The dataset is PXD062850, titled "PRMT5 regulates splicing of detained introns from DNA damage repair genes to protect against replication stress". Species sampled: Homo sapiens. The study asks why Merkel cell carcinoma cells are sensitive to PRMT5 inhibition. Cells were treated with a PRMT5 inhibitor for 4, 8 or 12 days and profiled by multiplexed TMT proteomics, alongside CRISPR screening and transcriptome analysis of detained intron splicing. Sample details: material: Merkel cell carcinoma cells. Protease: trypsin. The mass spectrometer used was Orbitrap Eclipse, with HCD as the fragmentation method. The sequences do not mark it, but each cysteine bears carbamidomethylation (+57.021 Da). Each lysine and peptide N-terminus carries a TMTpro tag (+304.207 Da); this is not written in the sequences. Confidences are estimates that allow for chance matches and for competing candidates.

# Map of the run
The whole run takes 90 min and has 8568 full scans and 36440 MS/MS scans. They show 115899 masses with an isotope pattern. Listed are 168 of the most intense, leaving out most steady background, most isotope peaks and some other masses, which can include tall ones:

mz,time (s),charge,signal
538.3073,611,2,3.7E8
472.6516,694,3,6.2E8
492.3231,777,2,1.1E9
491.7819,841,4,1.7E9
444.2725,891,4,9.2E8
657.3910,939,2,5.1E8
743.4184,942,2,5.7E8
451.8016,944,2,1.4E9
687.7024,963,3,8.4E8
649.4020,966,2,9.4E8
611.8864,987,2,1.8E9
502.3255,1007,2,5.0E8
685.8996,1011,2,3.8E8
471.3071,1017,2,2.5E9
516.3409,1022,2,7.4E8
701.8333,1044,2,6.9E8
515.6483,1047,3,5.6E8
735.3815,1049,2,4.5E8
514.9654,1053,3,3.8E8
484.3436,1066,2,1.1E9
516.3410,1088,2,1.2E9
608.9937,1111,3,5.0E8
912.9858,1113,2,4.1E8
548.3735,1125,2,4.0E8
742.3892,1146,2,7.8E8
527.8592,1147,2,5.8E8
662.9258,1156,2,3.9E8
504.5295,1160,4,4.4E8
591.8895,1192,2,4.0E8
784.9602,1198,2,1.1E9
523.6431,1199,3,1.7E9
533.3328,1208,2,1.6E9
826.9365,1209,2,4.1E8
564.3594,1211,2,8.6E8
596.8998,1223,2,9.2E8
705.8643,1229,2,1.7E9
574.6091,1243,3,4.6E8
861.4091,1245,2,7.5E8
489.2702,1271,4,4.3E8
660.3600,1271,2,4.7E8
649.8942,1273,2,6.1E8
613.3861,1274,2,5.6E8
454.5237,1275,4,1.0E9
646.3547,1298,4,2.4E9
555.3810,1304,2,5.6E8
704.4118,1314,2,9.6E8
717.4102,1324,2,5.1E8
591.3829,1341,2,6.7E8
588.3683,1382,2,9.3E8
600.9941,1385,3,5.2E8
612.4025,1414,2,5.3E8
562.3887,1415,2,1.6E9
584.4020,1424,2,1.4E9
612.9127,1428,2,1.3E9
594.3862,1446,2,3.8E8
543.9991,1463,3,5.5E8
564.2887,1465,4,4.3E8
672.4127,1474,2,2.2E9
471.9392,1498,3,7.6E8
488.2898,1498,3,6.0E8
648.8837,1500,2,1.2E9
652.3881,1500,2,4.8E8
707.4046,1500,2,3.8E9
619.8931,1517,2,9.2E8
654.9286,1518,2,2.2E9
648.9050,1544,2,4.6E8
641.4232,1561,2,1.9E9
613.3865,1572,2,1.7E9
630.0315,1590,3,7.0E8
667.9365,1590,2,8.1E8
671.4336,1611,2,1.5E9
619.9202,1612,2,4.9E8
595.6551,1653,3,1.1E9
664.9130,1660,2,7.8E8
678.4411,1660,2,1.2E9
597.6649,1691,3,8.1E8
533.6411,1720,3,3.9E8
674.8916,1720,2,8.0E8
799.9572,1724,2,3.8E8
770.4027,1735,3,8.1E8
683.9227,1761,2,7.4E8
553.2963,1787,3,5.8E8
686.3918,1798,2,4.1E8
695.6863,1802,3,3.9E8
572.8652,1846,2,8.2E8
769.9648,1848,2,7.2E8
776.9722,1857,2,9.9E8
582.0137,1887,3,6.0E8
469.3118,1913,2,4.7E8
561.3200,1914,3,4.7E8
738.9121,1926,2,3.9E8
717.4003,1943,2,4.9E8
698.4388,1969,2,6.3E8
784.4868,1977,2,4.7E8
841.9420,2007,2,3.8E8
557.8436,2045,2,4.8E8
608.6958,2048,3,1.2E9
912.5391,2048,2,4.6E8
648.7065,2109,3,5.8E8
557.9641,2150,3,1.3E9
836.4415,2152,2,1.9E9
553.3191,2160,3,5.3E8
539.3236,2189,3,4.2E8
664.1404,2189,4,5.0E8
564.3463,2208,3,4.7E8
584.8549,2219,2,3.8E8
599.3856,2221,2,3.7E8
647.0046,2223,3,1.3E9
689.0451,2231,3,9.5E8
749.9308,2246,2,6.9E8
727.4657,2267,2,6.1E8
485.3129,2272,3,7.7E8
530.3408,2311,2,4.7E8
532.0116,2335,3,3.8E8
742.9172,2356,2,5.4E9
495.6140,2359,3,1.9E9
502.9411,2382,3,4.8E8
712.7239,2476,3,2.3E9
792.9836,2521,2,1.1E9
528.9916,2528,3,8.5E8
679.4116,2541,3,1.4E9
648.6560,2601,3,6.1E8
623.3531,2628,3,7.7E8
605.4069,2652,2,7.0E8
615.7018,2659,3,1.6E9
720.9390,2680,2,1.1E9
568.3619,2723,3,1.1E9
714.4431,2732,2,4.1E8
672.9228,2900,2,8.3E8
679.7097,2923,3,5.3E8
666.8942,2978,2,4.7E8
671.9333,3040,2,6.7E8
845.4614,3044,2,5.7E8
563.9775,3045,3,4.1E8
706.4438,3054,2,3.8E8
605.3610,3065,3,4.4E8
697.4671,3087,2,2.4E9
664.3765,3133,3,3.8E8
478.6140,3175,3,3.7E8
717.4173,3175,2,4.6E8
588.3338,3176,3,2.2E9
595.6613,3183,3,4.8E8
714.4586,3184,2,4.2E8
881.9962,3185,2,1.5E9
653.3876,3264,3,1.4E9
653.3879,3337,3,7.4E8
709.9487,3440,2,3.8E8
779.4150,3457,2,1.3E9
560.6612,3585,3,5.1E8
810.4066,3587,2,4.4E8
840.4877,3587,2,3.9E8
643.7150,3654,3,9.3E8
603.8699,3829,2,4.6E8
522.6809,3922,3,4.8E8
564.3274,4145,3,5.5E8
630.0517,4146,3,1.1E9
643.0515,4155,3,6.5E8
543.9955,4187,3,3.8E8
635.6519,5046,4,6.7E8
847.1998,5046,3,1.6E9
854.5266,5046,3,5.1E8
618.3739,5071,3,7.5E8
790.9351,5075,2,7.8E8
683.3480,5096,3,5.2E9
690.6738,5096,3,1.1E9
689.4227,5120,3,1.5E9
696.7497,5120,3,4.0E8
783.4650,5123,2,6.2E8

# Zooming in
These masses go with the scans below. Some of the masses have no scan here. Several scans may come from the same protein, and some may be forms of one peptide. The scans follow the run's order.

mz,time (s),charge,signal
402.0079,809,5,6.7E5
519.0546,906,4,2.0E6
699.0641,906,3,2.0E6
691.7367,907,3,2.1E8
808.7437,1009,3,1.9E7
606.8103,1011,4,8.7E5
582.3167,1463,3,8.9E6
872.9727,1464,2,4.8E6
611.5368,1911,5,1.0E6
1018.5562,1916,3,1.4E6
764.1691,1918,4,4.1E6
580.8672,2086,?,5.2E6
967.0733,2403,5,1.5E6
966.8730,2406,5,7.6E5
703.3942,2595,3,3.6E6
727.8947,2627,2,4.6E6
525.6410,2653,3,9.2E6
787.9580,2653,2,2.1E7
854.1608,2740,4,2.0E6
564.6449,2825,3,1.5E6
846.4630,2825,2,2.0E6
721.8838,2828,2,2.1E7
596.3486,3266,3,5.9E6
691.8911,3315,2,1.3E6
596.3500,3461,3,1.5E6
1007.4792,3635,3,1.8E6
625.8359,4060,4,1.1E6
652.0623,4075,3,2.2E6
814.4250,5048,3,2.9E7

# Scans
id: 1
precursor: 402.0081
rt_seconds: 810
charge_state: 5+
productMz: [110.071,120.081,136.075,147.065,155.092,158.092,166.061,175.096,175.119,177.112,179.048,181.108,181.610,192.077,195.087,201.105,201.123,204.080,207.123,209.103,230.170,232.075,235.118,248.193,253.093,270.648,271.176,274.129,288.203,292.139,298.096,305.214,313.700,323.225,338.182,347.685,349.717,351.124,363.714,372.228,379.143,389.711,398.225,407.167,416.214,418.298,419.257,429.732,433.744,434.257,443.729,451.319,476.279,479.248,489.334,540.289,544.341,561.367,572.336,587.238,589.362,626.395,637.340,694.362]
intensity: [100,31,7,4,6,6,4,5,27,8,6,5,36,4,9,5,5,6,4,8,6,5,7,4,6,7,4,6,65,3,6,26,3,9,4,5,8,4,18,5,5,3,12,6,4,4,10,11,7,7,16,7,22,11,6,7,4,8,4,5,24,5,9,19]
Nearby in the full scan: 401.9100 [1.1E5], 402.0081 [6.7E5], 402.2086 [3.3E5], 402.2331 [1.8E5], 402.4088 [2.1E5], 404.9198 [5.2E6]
Peak annotations: 110.071 H immonium, 288.203 y2, 120.081 F immonium, 175.119 y1, 305.214 cleaved tag, 589.362 b3, 476.279 b2, 694.362 y6, 363.714 b4++, 443.729 b5++, 479.248 b6++, 419.257 b1, 637.340 y5, 195.087 internal HG, 561.367 a3, 209.103 internal AH, 540.289 y4, 235.118 internal PH, 270.648 y4++, 204.080 internal CA-CO, 298.096 internal HC, 407.167 internal GPHD, 253.093 internal HD, 158.092 y1-NH3, 232.075 internal CA, 347.685 y6++, 181.108 internal AH-CO, 379.143 internal CAF, 207.123 internal PH-CO, 572.336 b3-NH3, 271.176 y2-NH3, 416.214 y7++, 292.139 internal HGP
Interpretation: NGLHCAFAHGPHDLR (prob. 0.99)
From: RING finger protein unkempt homolog (UNK, Q9C0B0)

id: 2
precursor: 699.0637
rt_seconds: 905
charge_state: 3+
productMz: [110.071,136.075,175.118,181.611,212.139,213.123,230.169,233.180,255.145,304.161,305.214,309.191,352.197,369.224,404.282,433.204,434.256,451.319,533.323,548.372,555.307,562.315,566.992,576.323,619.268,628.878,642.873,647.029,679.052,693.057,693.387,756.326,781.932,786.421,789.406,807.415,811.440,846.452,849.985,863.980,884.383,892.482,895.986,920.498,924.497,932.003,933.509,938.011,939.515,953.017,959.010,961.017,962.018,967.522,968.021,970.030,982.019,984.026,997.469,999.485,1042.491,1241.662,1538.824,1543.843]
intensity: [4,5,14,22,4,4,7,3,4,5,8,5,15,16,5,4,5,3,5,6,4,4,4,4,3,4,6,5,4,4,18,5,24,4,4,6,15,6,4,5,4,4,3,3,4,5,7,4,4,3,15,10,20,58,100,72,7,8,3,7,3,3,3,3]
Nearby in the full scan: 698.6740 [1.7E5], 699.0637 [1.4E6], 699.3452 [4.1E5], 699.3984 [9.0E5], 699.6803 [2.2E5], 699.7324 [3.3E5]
Peak annotations: 693.387 prec-NH3+++, 369.224 y3, 352.197 y3-NH3, 811.440 y7, 175.118 y1, 305.214 cleaved tag, 642.873 b6++, 846.452 y12++, 863.980 b10++, 404.282 b1, 693.057 prec-H2O+++, 255.145 y2-NH3, 555.307 b2
Interpretation: VEAKPEVQSQPPR with a sodium ion in place of a proton (+21.982 Da); the site is not settled (prob. 0.40); else none of these (prob. 0.60)
From: Ras GTPase-activating protein-binding protein 2 (G3BP2, Q9UN86), if the peptide is right

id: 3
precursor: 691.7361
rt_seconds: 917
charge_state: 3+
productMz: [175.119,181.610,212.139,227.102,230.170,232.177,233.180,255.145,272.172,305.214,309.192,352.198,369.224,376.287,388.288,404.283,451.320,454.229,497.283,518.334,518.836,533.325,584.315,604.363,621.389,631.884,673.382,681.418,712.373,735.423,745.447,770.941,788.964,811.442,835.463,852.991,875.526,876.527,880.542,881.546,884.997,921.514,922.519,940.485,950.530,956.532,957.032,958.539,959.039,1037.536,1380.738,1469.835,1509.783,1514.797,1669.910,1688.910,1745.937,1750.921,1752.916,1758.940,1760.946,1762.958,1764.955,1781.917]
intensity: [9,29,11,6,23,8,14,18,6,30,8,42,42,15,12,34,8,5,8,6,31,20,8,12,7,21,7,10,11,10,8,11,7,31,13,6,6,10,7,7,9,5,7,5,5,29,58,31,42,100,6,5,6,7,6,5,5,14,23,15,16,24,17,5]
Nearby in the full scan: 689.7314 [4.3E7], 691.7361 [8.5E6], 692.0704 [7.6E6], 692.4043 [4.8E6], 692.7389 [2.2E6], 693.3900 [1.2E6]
Peak annotations: 1037.536 y9, 352.198 y3-NH3, 369.224 y3, 404.283 b1, 811.442 y7, 518.836 b4++, 305.214 cleaved tag, 631.884 b6++, 533.325 b2, 255.145 y2-NH3, 376.287 a1, 835.463 y12++, 604.363 b3, 770.941 y11++, 712.373 y6, 735.423 y10++, 681.418 b7++, 175.119 y1, 584.315 y5, 745.447 b8++, 497.283 y4, 788.964 b9++, 227.102 internal PE, 1669.910 y12, 272.172 y2, 852.991 b10++, 454.229 internal PEVQ, 940.485 y8, 1469.835 y10
Interpretation: VEAKPEVQSQPPR (prob. 0.99)
From: Ras GTPase-activating protein-binding protein 2 (G3BP2, Q9UN86)

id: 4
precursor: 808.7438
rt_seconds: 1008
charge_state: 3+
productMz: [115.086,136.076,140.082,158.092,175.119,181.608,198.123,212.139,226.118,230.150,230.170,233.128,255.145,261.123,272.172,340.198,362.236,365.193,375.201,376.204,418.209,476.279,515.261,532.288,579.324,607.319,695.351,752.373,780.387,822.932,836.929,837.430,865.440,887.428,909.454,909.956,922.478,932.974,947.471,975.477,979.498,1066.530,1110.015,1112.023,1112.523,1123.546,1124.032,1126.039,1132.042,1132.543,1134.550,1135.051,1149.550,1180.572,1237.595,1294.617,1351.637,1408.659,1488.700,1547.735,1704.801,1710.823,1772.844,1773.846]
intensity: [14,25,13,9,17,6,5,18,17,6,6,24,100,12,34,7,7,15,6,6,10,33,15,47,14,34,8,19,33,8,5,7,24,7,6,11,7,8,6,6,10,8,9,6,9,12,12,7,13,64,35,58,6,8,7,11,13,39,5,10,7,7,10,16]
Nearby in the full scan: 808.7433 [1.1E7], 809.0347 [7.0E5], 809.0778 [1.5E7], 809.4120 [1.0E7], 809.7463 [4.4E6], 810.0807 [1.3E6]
Peak annotations: 255.145 y2-NH3, 532.288 y4, 1408.659 y16, 272.172 y2, 607.319 b3, 780.387 b15++, 476.279 b2, 136.076 Y immonium, 233.128 internal YP-CO, 752.373 y6, 226.118 internal PQ, 175.119 y1, 515.261 y4-NH3, 579.324 a3, 1351.637 y15, 1123.546 y11, 261.123 internal YP, 1294.617 y14, 909.956 y19++ 13C, 979.498 y9, 418.209 y3-NH3, 158.092 y1-NH3, 695.351 y5, 1180.572 y12, 1066.530 y10, 837.430 b16++ 13C, 1237.595 y13, 362.236 b1, 922.478 y8, 909.454 y19++, 198.123 internal PQ-CO, 836.929 b16++
Interpretation: GNMPQR(me2)GGGGGGSGGIGYPYPR (prob. 0.85); else none of these (prob. 0.15)
From: Heterogeneous nuclear ribonucleoprotein U (HNRNPU, Q00839)

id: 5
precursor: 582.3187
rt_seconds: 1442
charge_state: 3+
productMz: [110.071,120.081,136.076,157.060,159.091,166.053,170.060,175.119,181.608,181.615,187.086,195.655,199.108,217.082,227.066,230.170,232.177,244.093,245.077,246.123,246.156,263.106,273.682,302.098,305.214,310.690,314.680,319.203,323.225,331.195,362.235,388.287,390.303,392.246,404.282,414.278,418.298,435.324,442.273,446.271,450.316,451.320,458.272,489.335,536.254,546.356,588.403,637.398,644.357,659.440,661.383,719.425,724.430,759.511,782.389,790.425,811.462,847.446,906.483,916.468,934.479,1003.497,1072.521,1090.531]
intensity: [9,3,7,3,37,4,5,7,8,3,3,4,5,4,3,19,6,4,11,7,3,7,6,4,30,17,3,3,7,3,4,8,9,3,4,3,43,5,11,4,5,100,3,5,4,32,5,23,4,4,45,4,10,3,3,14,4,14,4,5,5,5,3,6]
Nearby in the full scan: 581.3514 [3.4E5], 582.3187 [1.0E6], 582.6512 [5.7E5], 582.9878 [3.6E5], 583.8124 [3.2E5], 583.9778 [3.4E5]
Peak annotations: 451.320 y1, 661.383 b3, 418.298 b1, 159.091 W immonium, 546.356 b2, 305.214 cleaved tag, 637.398 y2, 310.690 y2-NH3++, 847.446 b5, 790.425 b4, 245.077 internal DE, 724.430 y3, 390.303 a1, 1090.531 b8-H2O, 934.479 b6, 1003.497 b7-H2O, 916.468 b6-H2O, 302.098 internal DEG, 217.082 internal DE-CO, 811.462 y4, 244.093 internal QD, 906.483 a6, 644.357 b3-NH3, 227.066 internal DE-H2O, 319.203 y2++
Interpretation: LQDEGSSSWK (prob. 0.99)
From: Acetyl-coenzyme A transporter 1 (SLC33A1, O00400)

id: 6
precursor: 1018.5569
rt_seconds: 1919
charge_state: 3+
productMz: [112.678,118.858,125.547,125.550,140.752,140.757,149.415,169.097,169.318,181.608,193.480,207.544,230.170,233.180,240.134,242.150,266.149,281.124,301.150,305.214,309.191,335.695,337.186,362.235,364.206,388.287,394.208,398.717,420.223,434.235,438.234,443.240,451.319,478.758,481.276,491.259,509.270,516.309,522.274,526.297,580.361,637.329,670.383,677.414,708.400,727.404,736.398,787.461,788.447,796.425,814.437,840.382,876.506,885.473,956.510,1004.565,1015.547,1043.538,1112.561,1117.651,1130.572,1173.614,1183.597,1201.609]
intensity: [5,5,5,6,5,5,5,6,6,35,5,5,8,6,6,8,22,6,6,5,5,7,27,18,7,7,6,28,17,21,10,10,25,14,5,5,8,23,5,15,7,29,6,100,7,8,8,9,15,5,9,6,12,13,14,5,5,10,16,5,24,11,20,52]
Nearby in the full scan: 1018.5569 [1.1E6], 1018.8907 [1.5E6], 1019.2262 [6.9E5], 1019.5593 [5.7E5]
Peak annotations: 677.414 y3, 1201.609 b12, 337.186 internal APPA, 451.319 y1, 1130.572 b11, 516.309 b3, 266.149 internal APP, 1183.597 b12-H2O, 362.235 b1, 1112.561 b11-H2O, 788.447 y4-NH3, 956.510 b9, 885.473 b8, 876.506 y5, 1173.614 a12, 1043.538 b10, 438.234 internal PPAAT, 814.437 b7, 787.461 y4-H2O, 509.270 internal PPAATA, 242.150 internal LQ, 727.404 b6, 580.361 y2, 240.134 internal PAA, 169.097 internal AP, 301.150 internal TAQ, 670.383 b5, 1117.651 y7, 796.425 b7-H2O, 1015.547 a10, 305.214 cleaved tag, 1004.565 y6
Interpretation: GPGPGGSAASSAPPAATAQVLQAQPEK (prob. 0.99)
From: RING finger protein unkempt homolog (UNK, Q9C0B0)

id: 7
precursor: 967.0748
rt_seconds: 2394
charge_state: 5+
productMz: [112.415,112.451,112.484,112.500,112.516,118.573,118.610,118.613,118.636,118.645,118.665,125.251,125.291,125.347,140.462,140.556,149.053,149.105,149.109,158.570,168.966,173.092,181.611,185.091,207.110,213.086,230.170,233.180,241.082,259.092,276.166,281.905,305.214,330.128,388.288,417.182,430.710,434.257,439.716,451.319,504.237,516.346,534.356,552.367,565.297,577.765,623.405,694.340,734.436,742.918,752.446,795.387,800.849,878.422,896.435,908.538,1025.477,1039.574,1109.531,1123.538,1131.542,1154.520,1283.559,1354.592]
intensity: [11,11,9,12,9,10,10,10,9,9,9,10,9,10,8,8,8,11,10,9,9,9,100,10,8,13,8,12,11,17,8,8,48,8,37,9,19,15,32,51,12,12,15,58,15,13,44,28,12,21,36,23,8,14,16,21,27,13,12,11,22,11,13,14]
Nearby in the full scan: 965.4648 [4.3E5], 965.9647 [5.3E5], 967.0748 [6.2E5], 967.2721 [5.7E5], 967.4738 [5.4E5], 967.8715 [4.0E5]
Peak annotations: 552.367 y2, 451.319 y1, 305.214 cleaved tag, 623.405 y3, 752.446 y4, 694.340 b3, 1025.477 b6, 795.387 b4, 1131.542 b14++, 908.538 y6, 259.092 internal EE, 896.435 b5, 534.356 y2-H2O, 434.257 b1, 565.297 b2, 878.422 b5-H2O, 1354.592 b9, 1039.574 y7, 1283.559 b8, 734.436 y4-H2O, 1154.520 b7, 241.082 internal EE-H2O, 173.092 internal AT, 417.182 internal MGVE, 330.128 internal EEA
Interpretation: EMETTEEEANMETKPTGAQATDTETTGVEAMGVEATK with an M+1 precursor (prob. 0.90)
From: Ankyrin repeat domain-containing protein 24 (ANKRD24, Q8TF21)

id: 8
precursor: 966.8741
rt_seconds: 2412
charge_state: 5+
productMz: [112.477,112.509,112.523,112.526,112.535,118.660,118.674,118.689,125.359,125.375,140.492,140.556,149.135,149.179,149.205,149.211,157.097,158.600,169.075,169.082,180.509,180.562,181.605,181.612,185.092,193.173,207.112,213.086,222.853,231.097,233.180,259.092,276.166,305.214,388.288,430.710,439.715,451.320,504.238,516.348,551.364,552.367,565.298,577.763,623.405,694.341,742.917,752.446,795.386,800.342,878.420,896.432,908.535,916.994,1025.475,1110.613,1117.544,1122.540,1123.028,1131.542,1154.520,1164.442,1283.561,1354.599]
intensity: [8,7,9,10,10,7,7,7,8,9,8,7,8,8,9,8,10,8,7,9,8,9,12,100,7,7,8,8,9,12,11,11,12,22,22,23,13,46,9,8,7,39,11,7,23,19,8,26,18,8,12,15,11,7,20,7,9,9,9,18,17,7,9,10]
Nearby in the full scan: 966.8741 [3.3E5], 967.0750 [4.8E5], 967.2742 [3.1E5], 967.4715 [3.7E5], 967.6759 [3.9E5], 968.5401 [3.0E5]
Peak annotations: 451.320 y1, 552.367 y2, 752.446 y4, 623.405 y3, 305.214 cleaved tag, 1025.475 b6, 694.341 b3, 795.386 b4, 1131.542 b14++, 1154.520 b7, 896.432 b5, 878.420 b5-H2O, 908.535 y6, 565.298 b2, 1354.599 b9, 1122.540 b14-H2O++, 1123.028 b14-NH3++, 1283.561 b8, 1110.613 y8
Interpretation: EMETTEEEANMETKPTGAQATDTETTGVEAMGVEATK (prob. 0.90)
From: Ankyrin repeat domain-containing protein 24 (ANKRD24, Q8TF21)

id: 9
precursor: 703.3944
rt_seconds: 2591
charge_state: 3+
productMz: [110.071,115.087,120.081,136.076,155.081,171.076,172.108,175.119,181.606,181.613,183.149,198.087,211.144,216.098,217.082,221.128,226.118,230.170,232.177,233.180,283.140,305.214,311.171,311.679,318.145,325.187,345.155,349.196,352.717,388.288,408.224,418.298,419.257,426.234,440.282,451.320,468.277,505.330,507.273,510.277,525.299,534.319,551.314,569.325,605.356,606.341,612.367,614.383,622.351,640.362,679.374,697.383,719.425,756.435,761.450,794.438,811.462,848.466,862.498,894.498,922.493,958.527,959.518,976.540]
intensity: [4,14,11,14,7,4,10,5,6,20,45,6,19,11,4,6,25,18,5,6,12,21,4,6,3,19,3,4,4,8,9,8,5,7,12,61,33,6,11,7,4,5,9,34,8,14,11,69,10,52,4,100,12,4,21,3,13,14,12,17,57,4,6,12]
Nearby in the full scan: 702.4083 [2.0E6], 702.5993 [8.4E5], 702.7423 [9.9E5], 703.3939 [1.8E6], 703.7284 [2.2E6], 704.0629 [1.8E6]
Peak annotations: 697.383 b4, 614.383 y2, 451.320 y1, 922.493 b6, 640.362 b3, 183.149 internal PL-CO, 569.325 b2, 468.277 b1, 226.118 internal PQ, 761.450 y3, 305.214 cleaved tag, 325.187 internal PLN, 211.144 internal PL, 894.498 a6, 136.076 Y immonium, 862.498 y4, 440.282 a1, 283.140 internal GPQ, 976.540 y5, 612.367 a3, 120.081 F immonium, 216.098 internal NT, 622.351 b3-H2O, 551.314 b2-H2O, 155.081 internal GP, 426.234 internal PLNT, 198.087 internal NT-H2O, 959.518 y5-NH3, 679.374 b4-H2O, 958.527 y5-H2O, 794.438 b5
Interpretation: YTAGPQPLNTFYK (prob. 0.99)
From: Acetyl-coenzyme A transporter 1 (SLC33A1, O00400)

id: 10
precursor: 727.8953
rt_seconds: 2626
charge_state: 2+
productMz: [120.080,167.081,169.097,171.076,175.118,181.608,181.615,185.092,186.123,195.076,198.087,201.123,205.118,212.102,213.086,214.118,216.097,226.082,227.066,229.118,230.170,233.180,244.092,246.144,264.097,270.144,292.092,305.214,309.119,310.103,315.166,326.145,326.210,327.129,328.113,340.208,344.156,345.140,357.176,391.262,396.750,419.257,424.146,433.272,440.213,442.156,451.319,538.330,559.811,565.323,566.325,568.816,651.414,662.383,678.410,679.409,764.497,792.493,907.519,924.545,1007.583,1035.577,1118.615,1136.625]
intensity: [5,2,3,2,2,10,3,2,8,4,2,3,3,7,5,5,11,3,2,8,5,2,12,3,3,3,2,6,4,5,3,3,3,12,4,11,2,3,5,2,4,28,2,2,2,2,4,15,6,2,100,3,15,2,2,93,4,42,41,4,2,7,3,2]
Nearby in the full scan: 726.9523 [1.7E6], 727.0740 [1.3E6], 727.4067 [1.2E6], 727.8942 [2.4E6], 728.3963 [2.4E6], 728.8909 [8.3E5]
Peak annotations: 566.325 b2, 679.409 b3, 792.493 b4, 907.519 b5, 419.257 b1, 538.330 a2, 651.414 a3, 327.129 internal DQT-H2O, 244.092 internal DQ, 216.097 internal TN, 186.123 internal NV-CO, 229.118 internal LD, 1035.577 b6, 305.214 cleaved tag, 120.080 F immonium, 214.118 internal NV, 357.176 internal LDQ, 764.497 a4, 345.140 internal DQT, 1118.615 b7-H2O, 315.166 internal TNV, 205.118 y2, 201.123 internal LD-CO, 326.145 internal QTN-H2O, 198.087 internal TN-H2O, 1007.583 a6, 344.156 internal QTN, 391.262 a1, 662.383 b3-NH3, 1136.625 b7
Interpretation: NFILDQTNVS (prob. 0.99)
From: Heterogeneous nuclear ribonucleoprotein U (HNRNPU, Q00839)

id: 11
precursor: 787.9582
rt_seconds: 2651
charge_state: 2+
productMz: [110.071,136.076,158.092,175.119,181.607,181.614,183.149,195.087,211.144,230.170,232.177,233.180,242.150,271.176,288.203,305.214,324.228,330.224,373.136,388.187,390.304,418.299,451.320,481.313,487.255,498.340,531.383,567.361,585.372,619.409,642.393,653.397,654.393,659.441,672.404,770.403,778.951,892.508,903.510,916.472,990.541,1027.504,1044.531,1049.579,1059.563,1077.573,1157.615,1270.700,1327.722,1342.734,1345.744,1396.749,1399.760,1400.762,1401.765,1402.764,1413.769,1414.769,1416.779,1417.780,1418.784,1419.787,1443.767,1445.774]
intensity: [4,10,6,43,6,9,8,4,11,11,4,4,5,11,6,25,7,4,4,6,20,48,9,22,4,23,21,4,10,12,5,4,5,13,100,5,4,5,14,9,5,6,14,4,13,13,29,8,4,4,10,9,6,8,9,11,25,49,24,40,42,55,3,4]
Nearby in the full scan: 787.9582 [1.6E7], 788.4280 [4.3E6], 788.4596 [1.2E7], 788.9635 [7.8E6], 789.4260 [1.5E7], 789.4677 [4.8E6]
Peak annotations: 672.404 y6, 418.299 b1, 175.119 y1, 1157.615 y10, 305.214 cleaved tag, 498.340 y4, 481.313 y4-NH3, 531.383 b2, 390.304 a1, 903.510 b5, 1044.531 y9, 1077.573 b7, 659.441 b3, 1059.563 b7-H2O, 271.176 y2-NH3, 211.144 internal PL, 585.372 y5, 916.472 y8, 183.149 internal PL-CO, 324.228 internal PLL, 1027.504 y9-NH3, 288.203 y2, 158.092 y1-NH3, 654.393 y6-H2O, 242.150 internal LQ, 990.541 b6, 770.403 y7-NH3, 373.136 internal QED, 567.361 y5-H2O, 1049.579 a7, 778.951 prec-H2O++
Interpretation: LLQEDSSPLLR (prob. 0.99)
From: Probable ATP-dependent RNA helicase DDX41 (DDX41, Q9UJV9)

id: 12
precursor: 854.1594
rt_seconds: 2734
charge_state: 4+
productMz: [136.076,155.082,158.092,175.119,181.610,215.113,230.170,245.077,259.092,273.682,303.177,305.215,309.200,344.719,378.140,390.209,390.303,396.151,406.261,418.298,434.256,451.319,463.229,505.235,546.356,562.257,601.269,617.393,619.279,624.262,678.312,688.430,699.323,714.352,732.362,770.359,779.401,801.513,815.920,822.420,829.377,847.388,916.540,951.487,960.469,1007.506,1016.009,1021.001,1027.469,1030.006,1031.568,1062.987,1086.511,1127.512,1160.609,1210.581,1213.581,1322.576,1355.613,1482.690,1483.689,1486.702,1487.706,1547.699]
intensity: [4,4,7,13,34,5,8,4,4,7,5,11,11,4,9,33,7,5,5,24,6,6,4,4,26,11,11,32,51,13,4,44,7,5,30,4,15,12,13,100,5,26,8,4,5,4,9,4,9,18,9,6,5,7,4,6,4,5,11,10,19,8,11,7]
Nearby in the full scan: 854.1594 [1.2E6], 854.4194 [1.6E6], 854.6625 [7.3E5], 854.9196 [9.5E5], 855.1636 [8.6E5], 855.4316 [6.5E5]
Peak annotations: 619.279 y7, 688.430 b4, 390.209 y4, 617.393 b3, 732.362 y8, 847.388 y9, 546.356 b2, 418.298 b1, 1030.006 b17++, 815.920 b13++, 175.119 y1, 801.513 b5, 601.269 y13++, 562.257 y6, 1355.613 y15, 305.215 cleaved tag, 1027.469 y22++, 1031.568 b7, 916.540 b6, 158.092 y1-NH3, 390.303 a1, 1127.512 y24++, 1547.699 b29-NH3++, 1062.987 y23++, 215.113 y2-NH3, 960.469 y10, 1086.511 y12-H2O, 714.352 y8-H2O, 829.377 y9-H2O, 396.151 internal PGN(-nh3)GS, 303.177 y3, 155.082 internal PG, 1021.001 b17-H2O++, 678.312 y15++, 1160.609 b8, 259.092 internal EE, 505.235 y5, 245.077 internal DE
Interpretation: LQAALDDEEAGGRPAMEPGN(-nh3)GSLDLGGDSAGR (prob. 0.65); else none of these (prob. 0.35)
From: Heterogeneous nuclear ribonucleoprotein U (HNRNPU, Q00839), if the peptide is right

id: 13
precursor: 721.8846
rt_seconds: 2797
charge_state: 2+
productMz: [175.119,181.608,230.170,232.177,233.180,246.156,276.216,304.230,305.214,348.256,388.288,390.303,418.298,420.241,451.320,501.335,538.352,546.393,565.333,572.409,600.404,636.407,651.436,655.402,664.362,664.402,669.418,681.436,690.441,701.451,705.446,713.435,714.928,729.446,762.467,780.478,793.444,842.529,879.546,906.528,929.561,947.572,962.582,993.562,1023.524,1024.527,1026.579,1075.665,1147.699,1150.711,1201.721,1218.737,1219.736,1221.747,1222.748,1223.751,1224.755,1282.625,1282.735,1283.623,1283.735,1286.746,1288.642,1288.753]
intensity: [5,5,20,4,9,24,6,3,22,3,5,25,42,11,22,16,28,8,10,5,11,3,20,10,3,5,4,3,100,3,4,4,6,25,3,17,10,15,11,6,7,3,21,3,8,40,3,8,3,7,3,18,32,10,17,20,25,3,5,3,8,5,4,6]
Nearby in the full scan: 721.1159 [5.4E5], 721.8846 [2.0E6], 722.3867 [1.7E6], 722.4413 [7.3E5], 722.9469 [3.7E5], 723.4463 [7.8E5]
Peak annotations: 246.156 y2, 305.214 cleaved tag, 420.241 b1, 1023.524 y9, 175.119 y1, 664.362 b3
Interpretation: DPFLGFTDAR (prob. 0.90)
From: B-cell lymphoma/leukemia 11B (BCL11B, Q9C0K0)

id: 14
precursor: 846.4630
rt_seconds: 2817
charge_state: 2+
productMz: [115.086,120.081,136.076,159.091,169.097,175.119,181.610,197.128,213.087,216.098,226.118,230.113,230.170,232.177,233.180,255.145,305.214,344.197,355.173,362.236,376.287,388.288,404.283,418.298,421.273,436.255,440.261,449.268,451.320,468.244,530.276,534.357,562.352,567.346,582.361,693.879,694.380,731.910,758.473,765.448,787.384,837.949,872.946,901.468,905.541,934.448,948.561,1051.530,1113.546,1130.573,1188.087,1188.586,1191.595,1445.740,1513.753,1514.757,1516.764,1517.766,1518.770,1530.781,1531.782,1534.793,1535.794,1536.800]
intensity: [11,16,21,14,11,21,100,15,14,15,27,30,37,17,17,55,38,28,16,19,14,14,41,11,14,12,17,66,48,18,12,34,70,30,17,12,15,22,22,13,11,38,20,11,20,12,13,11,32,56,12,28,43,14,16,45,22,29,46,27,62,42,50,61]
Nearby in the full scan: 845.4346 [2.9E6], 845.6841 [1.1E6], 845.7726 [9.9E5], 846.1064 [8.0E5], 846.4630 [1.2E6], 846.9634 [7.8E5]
Peak annotations: 562.352 b3, 449.268 b2, 1130.573 y9, 305.214 cleaved tag, 837.949 prec-NH3++, 534.357 a3, 1113.546 y9-NH3, 230.113 y2, 344.197 internal PVF, 758.473 b5, 731.910 b10++, 905.541 b6, 362.236 b1, 120.081 F immonium, 213.087 y2-NH3, 421.273 a2, 159.091 W immonium, 530.276 internal PVFW, 934.448 y7, 787.384 y6
Interpretation: GSIPVFWSQRPN (prob. 0.99)
From: Phosphatidylinositol-3-phosphatase SAC1 (SACM1L, Q9NTJ5)

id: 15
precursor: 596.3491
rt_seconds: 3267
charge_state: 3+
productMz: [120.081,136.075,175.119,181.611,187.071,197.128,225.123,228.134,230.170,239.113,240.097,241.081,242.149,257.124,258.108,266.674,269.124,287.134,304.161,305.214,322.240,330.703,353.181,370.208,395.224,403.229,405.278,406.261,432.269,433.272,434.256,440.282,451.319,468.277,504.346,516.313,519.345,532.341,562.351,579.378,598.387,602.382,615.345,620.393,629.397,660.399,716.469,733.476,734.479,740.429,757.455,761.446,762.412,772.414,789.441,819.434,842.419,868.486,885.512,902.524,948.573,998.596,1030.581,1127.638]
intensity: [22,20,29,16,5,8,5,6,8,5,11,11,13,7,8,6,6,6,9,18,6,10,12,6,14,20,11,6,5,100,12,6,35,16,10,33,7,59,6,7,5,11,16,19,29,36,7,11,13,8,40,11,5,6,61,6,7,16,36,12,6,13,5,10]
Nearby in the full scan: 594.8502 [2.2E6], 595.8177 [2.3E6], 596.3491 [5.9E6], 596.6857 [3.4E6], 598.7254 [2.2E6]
Peak annotations: 433.272 b1, 789.441 b4, 532.341 b2, 757.455 y6, 885.512 y7, 660.399 b3, 516.313 y4, 629.397 y5, 175.119 y1, 403.229 y3, 305.214 cleaved tag, 868.486 y7-NH3, 998.596 y8, 242.149 internal LQ, 434.256 y7-H2O++, 902.524 b5, 405.278 a1, 240.097 internal QE-H2O, 761.446 a4, 504.346 a2, 1127.638 y9, 304.161 y2, 258.108 internal QE, 740.429 y6-NH3, 257.124 internal QQ, 287.134 y2-NH3, 772.414 b4-NH3, 228.134 internal VQ, 370.208 internal LQQ, 1030.581 b6
Interpretation: QVQELQQLLVER (prob. 0.99)
From: Ankyrin repeat domain-containing protein 24 (ANKRD24, Q8TF21)

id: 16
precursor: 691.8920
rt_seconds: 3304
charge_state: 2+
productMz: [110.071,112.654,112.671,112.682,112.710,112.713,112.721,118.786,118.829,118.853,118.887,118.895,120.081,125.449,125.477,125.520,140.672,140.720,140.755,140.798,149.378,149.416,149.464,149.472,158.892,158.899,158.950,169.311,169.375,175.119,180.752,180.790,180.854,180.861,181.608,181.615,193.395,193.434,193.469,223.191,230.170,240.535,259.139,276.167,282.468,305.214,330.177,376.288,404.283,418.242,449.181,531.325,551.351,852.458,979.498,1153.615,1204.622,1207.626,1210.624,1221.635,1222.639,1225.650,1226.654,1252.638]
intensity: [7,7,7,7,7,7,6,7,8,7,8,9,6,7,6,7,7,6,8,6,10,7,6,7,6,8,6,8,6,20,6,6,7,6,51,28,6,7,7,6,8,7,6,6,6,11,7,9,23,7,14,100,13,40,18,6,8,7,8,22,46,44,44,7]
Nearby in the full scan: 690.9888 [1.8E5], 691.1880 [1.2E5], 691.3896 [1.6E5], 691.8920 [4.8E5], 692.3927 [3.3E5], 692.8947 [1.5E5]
Peak annotations: 531.325 y5, 852.458 b4, 404.283 b1, 175.119 y1, 979.498 y8, 449.181 internal FWD, 551.351 b2, 305.214 cleaved tag, 376.288 a1, 418.242 y4, 330.177 y3-NH3, 120.081 F immonium, 259.139 y2-NH3, 276.167 y2
Interpretation: VFWDLAATR (prob. 0.98)
From: Protein CLN8 (CLN8, Q9UBY8)

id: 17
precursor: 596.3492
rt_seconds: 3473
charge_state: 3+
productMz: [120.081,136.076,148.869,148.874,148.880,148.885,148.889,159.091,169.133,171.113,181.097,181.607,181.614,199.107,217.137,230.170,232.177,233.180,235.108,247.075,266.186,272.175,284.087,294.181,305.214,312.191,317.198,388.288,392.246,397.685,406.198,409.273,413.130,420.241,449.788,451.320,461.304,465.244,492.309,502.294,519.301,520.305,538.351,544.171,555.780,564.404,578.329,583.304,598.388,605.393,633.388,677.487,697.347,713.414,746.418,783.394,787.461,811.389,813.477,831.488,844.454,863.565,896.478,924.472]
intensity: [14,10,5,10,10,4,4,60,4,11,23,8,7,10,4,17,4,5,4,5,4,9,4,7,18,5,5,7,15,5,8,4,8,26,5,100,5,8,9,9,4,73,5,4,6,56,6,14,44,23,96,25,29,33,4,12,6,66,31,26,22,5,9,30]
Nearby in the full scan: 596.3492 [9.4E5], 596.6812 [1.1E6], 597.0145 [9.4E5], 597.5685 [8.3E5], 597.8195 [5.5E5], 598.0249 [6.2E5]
Peak annotations: 451.320 y1, 811.389 b4, 159.091 W immonium, 564.404 y2, 924.472 b5, 697.347 b3, 420.241 b1, 677.487 y3, 305.214 cleaved tag, 392.246 a1, 583.304 b2, 783.394 a4, 136.076 Y immonium, 896.478 a5, 863.565 y4
Interpretation: DYNNLWIIK (prob. 0.99)
From: Protein O-mannosyl-transferase 2 (POMT2, Q9UKY4)

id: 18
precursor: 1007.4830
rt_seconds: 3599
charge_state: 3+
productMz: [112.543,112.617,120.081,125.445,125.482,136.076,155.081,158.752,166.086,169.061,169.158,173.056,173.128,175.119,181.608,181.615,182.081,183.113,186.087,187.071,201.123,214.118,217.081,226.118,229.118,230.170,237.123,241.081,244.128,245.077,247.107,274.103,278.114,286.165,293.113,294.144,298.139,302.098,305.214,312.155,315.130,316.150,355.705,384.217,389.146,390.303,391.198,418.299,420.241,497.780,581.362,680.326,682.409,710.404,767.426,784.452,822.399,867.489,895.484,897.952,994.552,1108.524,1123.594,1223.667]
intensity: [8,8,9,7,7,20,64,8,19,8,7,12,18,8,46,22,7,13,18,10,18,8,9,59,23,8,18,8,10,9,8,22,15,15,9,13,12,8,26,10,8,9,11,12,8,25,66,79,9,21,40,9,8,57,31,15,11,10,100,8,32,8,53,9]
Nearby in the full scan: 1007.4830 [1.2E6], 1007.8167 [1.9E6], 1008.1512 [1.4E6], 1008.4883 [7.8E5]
Peak annotations: 895.484 b5, 418.299 b1, 391.198 y4, 155.081 internal PG, 226.118 internal QP, 710.404 b3, 1123.594 b7, 581.362 b2, 994.552 b6, 767.426 b4, 305.214 cleaved tag, 390.303 a1, 229.118 internal VE, 274.103 internal TGD, 136.076 Y immonium, 166.086 y1, 201.123 internal VT, 186.087 internal GQ, 237.123 y2, 173.128 internal VT-CO, 278.114 internal YN, 183.113 internal VT-H2O, 294.144 y3, 173.056 internal GD, 298.139 internal VES-H2O, 867.489 a5, 187.071 internal EG, 120.081 F immonium, 316.150 internal VES, 245.077 internal DE, 217.081 internal ES, 293.113 internal YE, 682.409 a3, 169.061 internal EG-H2O, 214.118 internal NV, 315.130 internal EGQ, 302.098 internal GDE
Interpretation: IYEGQVEVTGDEYNVESIDGQPGAF (prob. 0.90)
From: Large ribosomal subunit protein uL18 (RPL5, P46777)

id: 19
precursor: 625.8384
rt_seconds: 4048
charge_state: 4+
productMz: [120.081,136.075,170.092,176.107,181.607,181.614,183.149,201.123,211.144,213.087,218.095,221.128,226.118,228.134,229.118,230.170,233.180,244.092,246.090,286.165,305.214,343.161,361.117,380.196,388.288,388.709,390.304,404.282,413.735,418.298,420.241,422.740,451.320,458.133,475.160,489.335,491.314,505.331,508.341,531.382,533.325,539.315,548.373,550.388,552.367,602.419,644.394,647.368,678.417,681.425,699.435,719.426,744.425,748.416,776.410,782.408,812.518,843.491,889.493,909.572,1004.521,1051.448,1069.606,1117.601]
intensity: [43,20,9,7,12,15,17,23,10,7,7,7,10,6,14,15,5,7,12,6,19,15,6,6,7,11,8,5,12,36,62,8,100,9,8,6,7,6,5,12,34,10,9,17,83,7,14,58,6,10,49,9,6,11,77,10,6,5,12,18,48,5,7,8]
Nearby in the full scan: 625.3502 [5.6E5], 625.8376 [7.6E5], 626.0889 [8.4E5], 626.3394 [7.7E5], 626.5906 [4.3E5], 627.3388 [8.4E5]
Peak annotations: 451.320 y1, 552.367 y2, 776.410 b4, 420.241 b1, 647.368 b3, 699.435 y3, 1004.521 b6, 120.081 F immonium, 533.325 b2, 201.123 internal ID-CO, 305.214 cleaved tag, 909.572 y5, 183.149 internal PL-CO, 343.161 internal DIN, 229.118 internal ID, 246.090 internal NM, 889.493 b5, 748.416 a4, 211.144 internal PL, 681.425 y3-H2O, 475.160 internal NMND, 1117.601 b7, 244.092 internal NE, 213.087 internal DP, 218.095 internal NM-CO, 361.117 internal MND, 505.331 a2, 228.134 internal IN, 812.518 y4
Interpretation: DINEIDINMNDPLFTK (prob. 0.99)
From: Neuroendocrine convertase 2 (PCSK2, P16519)

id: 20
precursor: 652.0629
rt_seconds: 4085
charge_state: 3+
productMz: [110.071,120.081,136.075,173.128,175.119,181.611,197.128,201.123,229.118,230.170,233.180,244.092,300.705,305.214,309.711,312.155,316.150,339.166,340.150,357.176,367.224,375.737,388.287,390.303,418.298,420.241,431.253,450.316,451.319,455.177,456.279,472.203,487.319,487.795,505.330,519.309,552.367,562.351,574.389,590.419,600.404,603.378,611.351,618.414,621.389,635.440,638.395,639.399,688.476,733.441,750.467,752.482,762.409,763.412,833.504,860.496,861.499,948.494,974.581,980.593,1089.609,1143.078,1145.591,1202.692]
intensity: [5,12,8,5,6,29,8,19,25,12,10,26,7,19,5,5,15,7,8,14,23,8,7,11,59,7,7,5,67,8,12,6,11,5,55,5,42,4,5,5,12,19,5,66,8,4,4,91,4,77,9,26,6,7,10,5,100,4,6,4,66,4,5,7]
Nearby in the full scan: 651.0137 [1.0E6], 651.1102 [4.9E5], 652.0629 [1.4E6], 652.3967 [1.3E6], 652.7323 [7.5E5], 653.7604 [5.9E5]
Peak annotations: 861.499 b5, 639.399 y3, 733.441 b4, 451.319 y1, 618.414 b3, 1089.609 b7, 418.298 b1, 505.330 b2, 552.367 y2, 752.482 y4, 244.092 internal DQ, 229.118 internal LD, 305.214 cleaved tag, 201.123 internal SL, 316.150 internal SLD, 357.176 internal LDQ, 600.404 b3-H2O, 390.303 a1, 487.319 b2-H2O, 833.504 a5, 621.389 y3-H2O, 1202.692 b8, 472.203 internal DQID, 974.581 b6, 590.419 a3, 173.128 internal SL-CO, 980.593 y6
Interpretation: ISLDQIDLLSTK (prob. 0.99)
From: DNA primase large subunit (PRIM2, P49643)

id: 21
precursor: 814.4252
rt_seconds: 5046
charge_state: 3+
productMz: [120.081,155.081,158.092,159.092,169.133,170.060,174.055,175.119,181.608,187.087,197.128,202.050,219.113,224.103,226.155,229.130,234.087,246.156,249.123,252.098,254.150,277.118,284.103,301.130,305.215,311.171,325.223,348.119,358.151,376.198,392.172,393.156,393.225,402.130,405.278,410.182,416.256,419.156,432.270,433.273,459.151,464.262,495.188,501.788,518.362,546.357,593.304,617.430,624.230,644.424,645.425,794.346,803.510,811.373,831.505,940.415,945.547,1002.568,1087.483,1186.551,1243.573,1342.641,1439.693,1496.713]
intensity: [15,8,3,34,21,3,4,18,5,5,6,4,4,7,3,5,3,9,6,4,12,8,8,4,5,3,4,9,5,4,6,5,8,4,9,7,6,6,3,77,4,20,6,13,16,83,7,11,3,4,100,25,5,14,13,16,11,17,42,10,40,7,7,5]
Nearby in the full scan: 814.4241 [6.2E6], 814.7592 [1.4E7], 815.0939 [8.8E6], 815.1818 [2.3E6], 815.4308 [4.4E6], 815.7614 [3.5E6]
Peak annotations: no assignments
Interpretation: no peptide assigned

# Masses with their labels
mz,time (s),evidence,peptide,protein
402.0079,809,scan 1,NGLHCAFAHGPHDLR,UNK
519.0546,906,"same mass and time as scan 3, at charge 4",VEAKPEVQSQPPR,G3BP2
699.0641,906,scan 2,"VEAKPEVQSQPPR plus a sodium ion in place of a proton (+21.982 Da), site not determined (only a guess)","G3BP2, if the peptide is right"
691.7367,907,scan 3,VEAKPEVQSQPPR,G3BP2
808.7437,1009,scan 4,GNMPQR(me2)GGGGGGSGGIGYPYPR,HNRNPU
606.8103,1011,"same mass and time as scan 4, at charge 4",GNMPQR(me2)GGGGGGSGGIGYPYPR,HNRNPU
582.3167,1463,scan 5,LQDEGSSSWK,SLC33A1
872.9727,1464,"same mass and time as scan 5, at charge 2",LQDEGSSSWK,SLC33A1
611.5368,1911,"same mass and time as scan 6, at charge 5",GPGPGGSAASSAPPAATAQVLQAQPEK,UNK
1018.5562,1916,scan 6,GPGPGGSAASSAPPAATAQVLQAQPEK,UNK
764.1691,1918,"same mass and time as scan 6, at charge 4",GPGPGGSAASSAPPAATAQVLQAQPEK,UNK
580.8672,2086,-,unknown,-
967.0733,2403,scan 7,EMETTEEEANMETKPTGAQATDTETTGVEAMGVEATK with an M+1 precursor,ANKRD24
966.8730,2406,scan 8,EMETTEEEANMETKPTGAQATDTETTGVEAMGVEATK,ANKRD24
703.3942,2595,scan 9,YTAGPQPLNTFYK,SLC33A1
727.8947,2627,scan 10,NFILDQTNVS,HNRNPU
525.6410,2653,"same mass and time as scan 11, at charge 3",LLQEDSSPLLR,DDX41
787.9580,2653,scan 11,LLQEDSSPLLR,DDX41
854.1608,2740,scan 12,LQAALDDEEAGGRPAMEPGN(-nh3)GSLDLGGDSAGR (uncertain),"HNRNPU, if the peptide is right"
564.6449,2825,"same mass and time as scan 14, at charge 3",GSIPVFWSQRPN,SACM1L
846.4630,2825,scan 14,GSIPVFWSQRPN,SACM1L
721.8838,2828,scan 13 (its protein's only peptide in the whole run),DPFLGFTDAR,BCL11B (rests on one peptide)
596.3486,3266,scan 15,QVQELQQLLVER,ANKRD24
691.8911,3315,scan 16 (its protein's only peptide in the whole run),VFWDLAATR,CLN8 (rests on one peptide)
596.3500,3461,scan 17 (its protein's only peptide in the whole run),DYNNLWIIK,POMT2 (rests on one peptide)
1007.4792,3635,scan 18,IYEGQVEVTGDEYNVESIDGQPGAF,RPL5
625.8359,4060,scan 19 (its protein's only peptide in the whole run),DINEIDINMNDPLFTK,PCSK2 (rests on one peptide)
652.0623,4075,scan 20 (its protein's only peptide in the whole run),ISLDQIDLLSTK,PRIM2 (rests on one peptide)
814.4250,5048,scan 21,unknown,-

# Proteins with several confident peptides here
- Scans 1 and 6: 2 peptides of RING finger protein unkempt homolog (UNK, Q9C0B0). These scans cover residues 4-30 and 143-157 of its 810 residues.
- Scans 4 and 10: 2 peptides of Heterogeneous nuclear ribonucleoprotein U (HNRNPU, Q00839). These scans cover residues 576-585 and 734-755 of its 825 residues. Scan 12 may belong here too.
- Scans 5 and 9: 2 peptides of Acetyl-coenzyme A transporter 1 (SLC33A1, O00400). These scans cover residues 366-378 and 535-544 of its 549 residues.
- Scans 7, 8 and 15: 2 peptides of Ankyrin repeat domain-containing protein 24 (ANKRD24, Q8TF21). These scans cover residues 366-377 and 608-644 of its 1146 residues.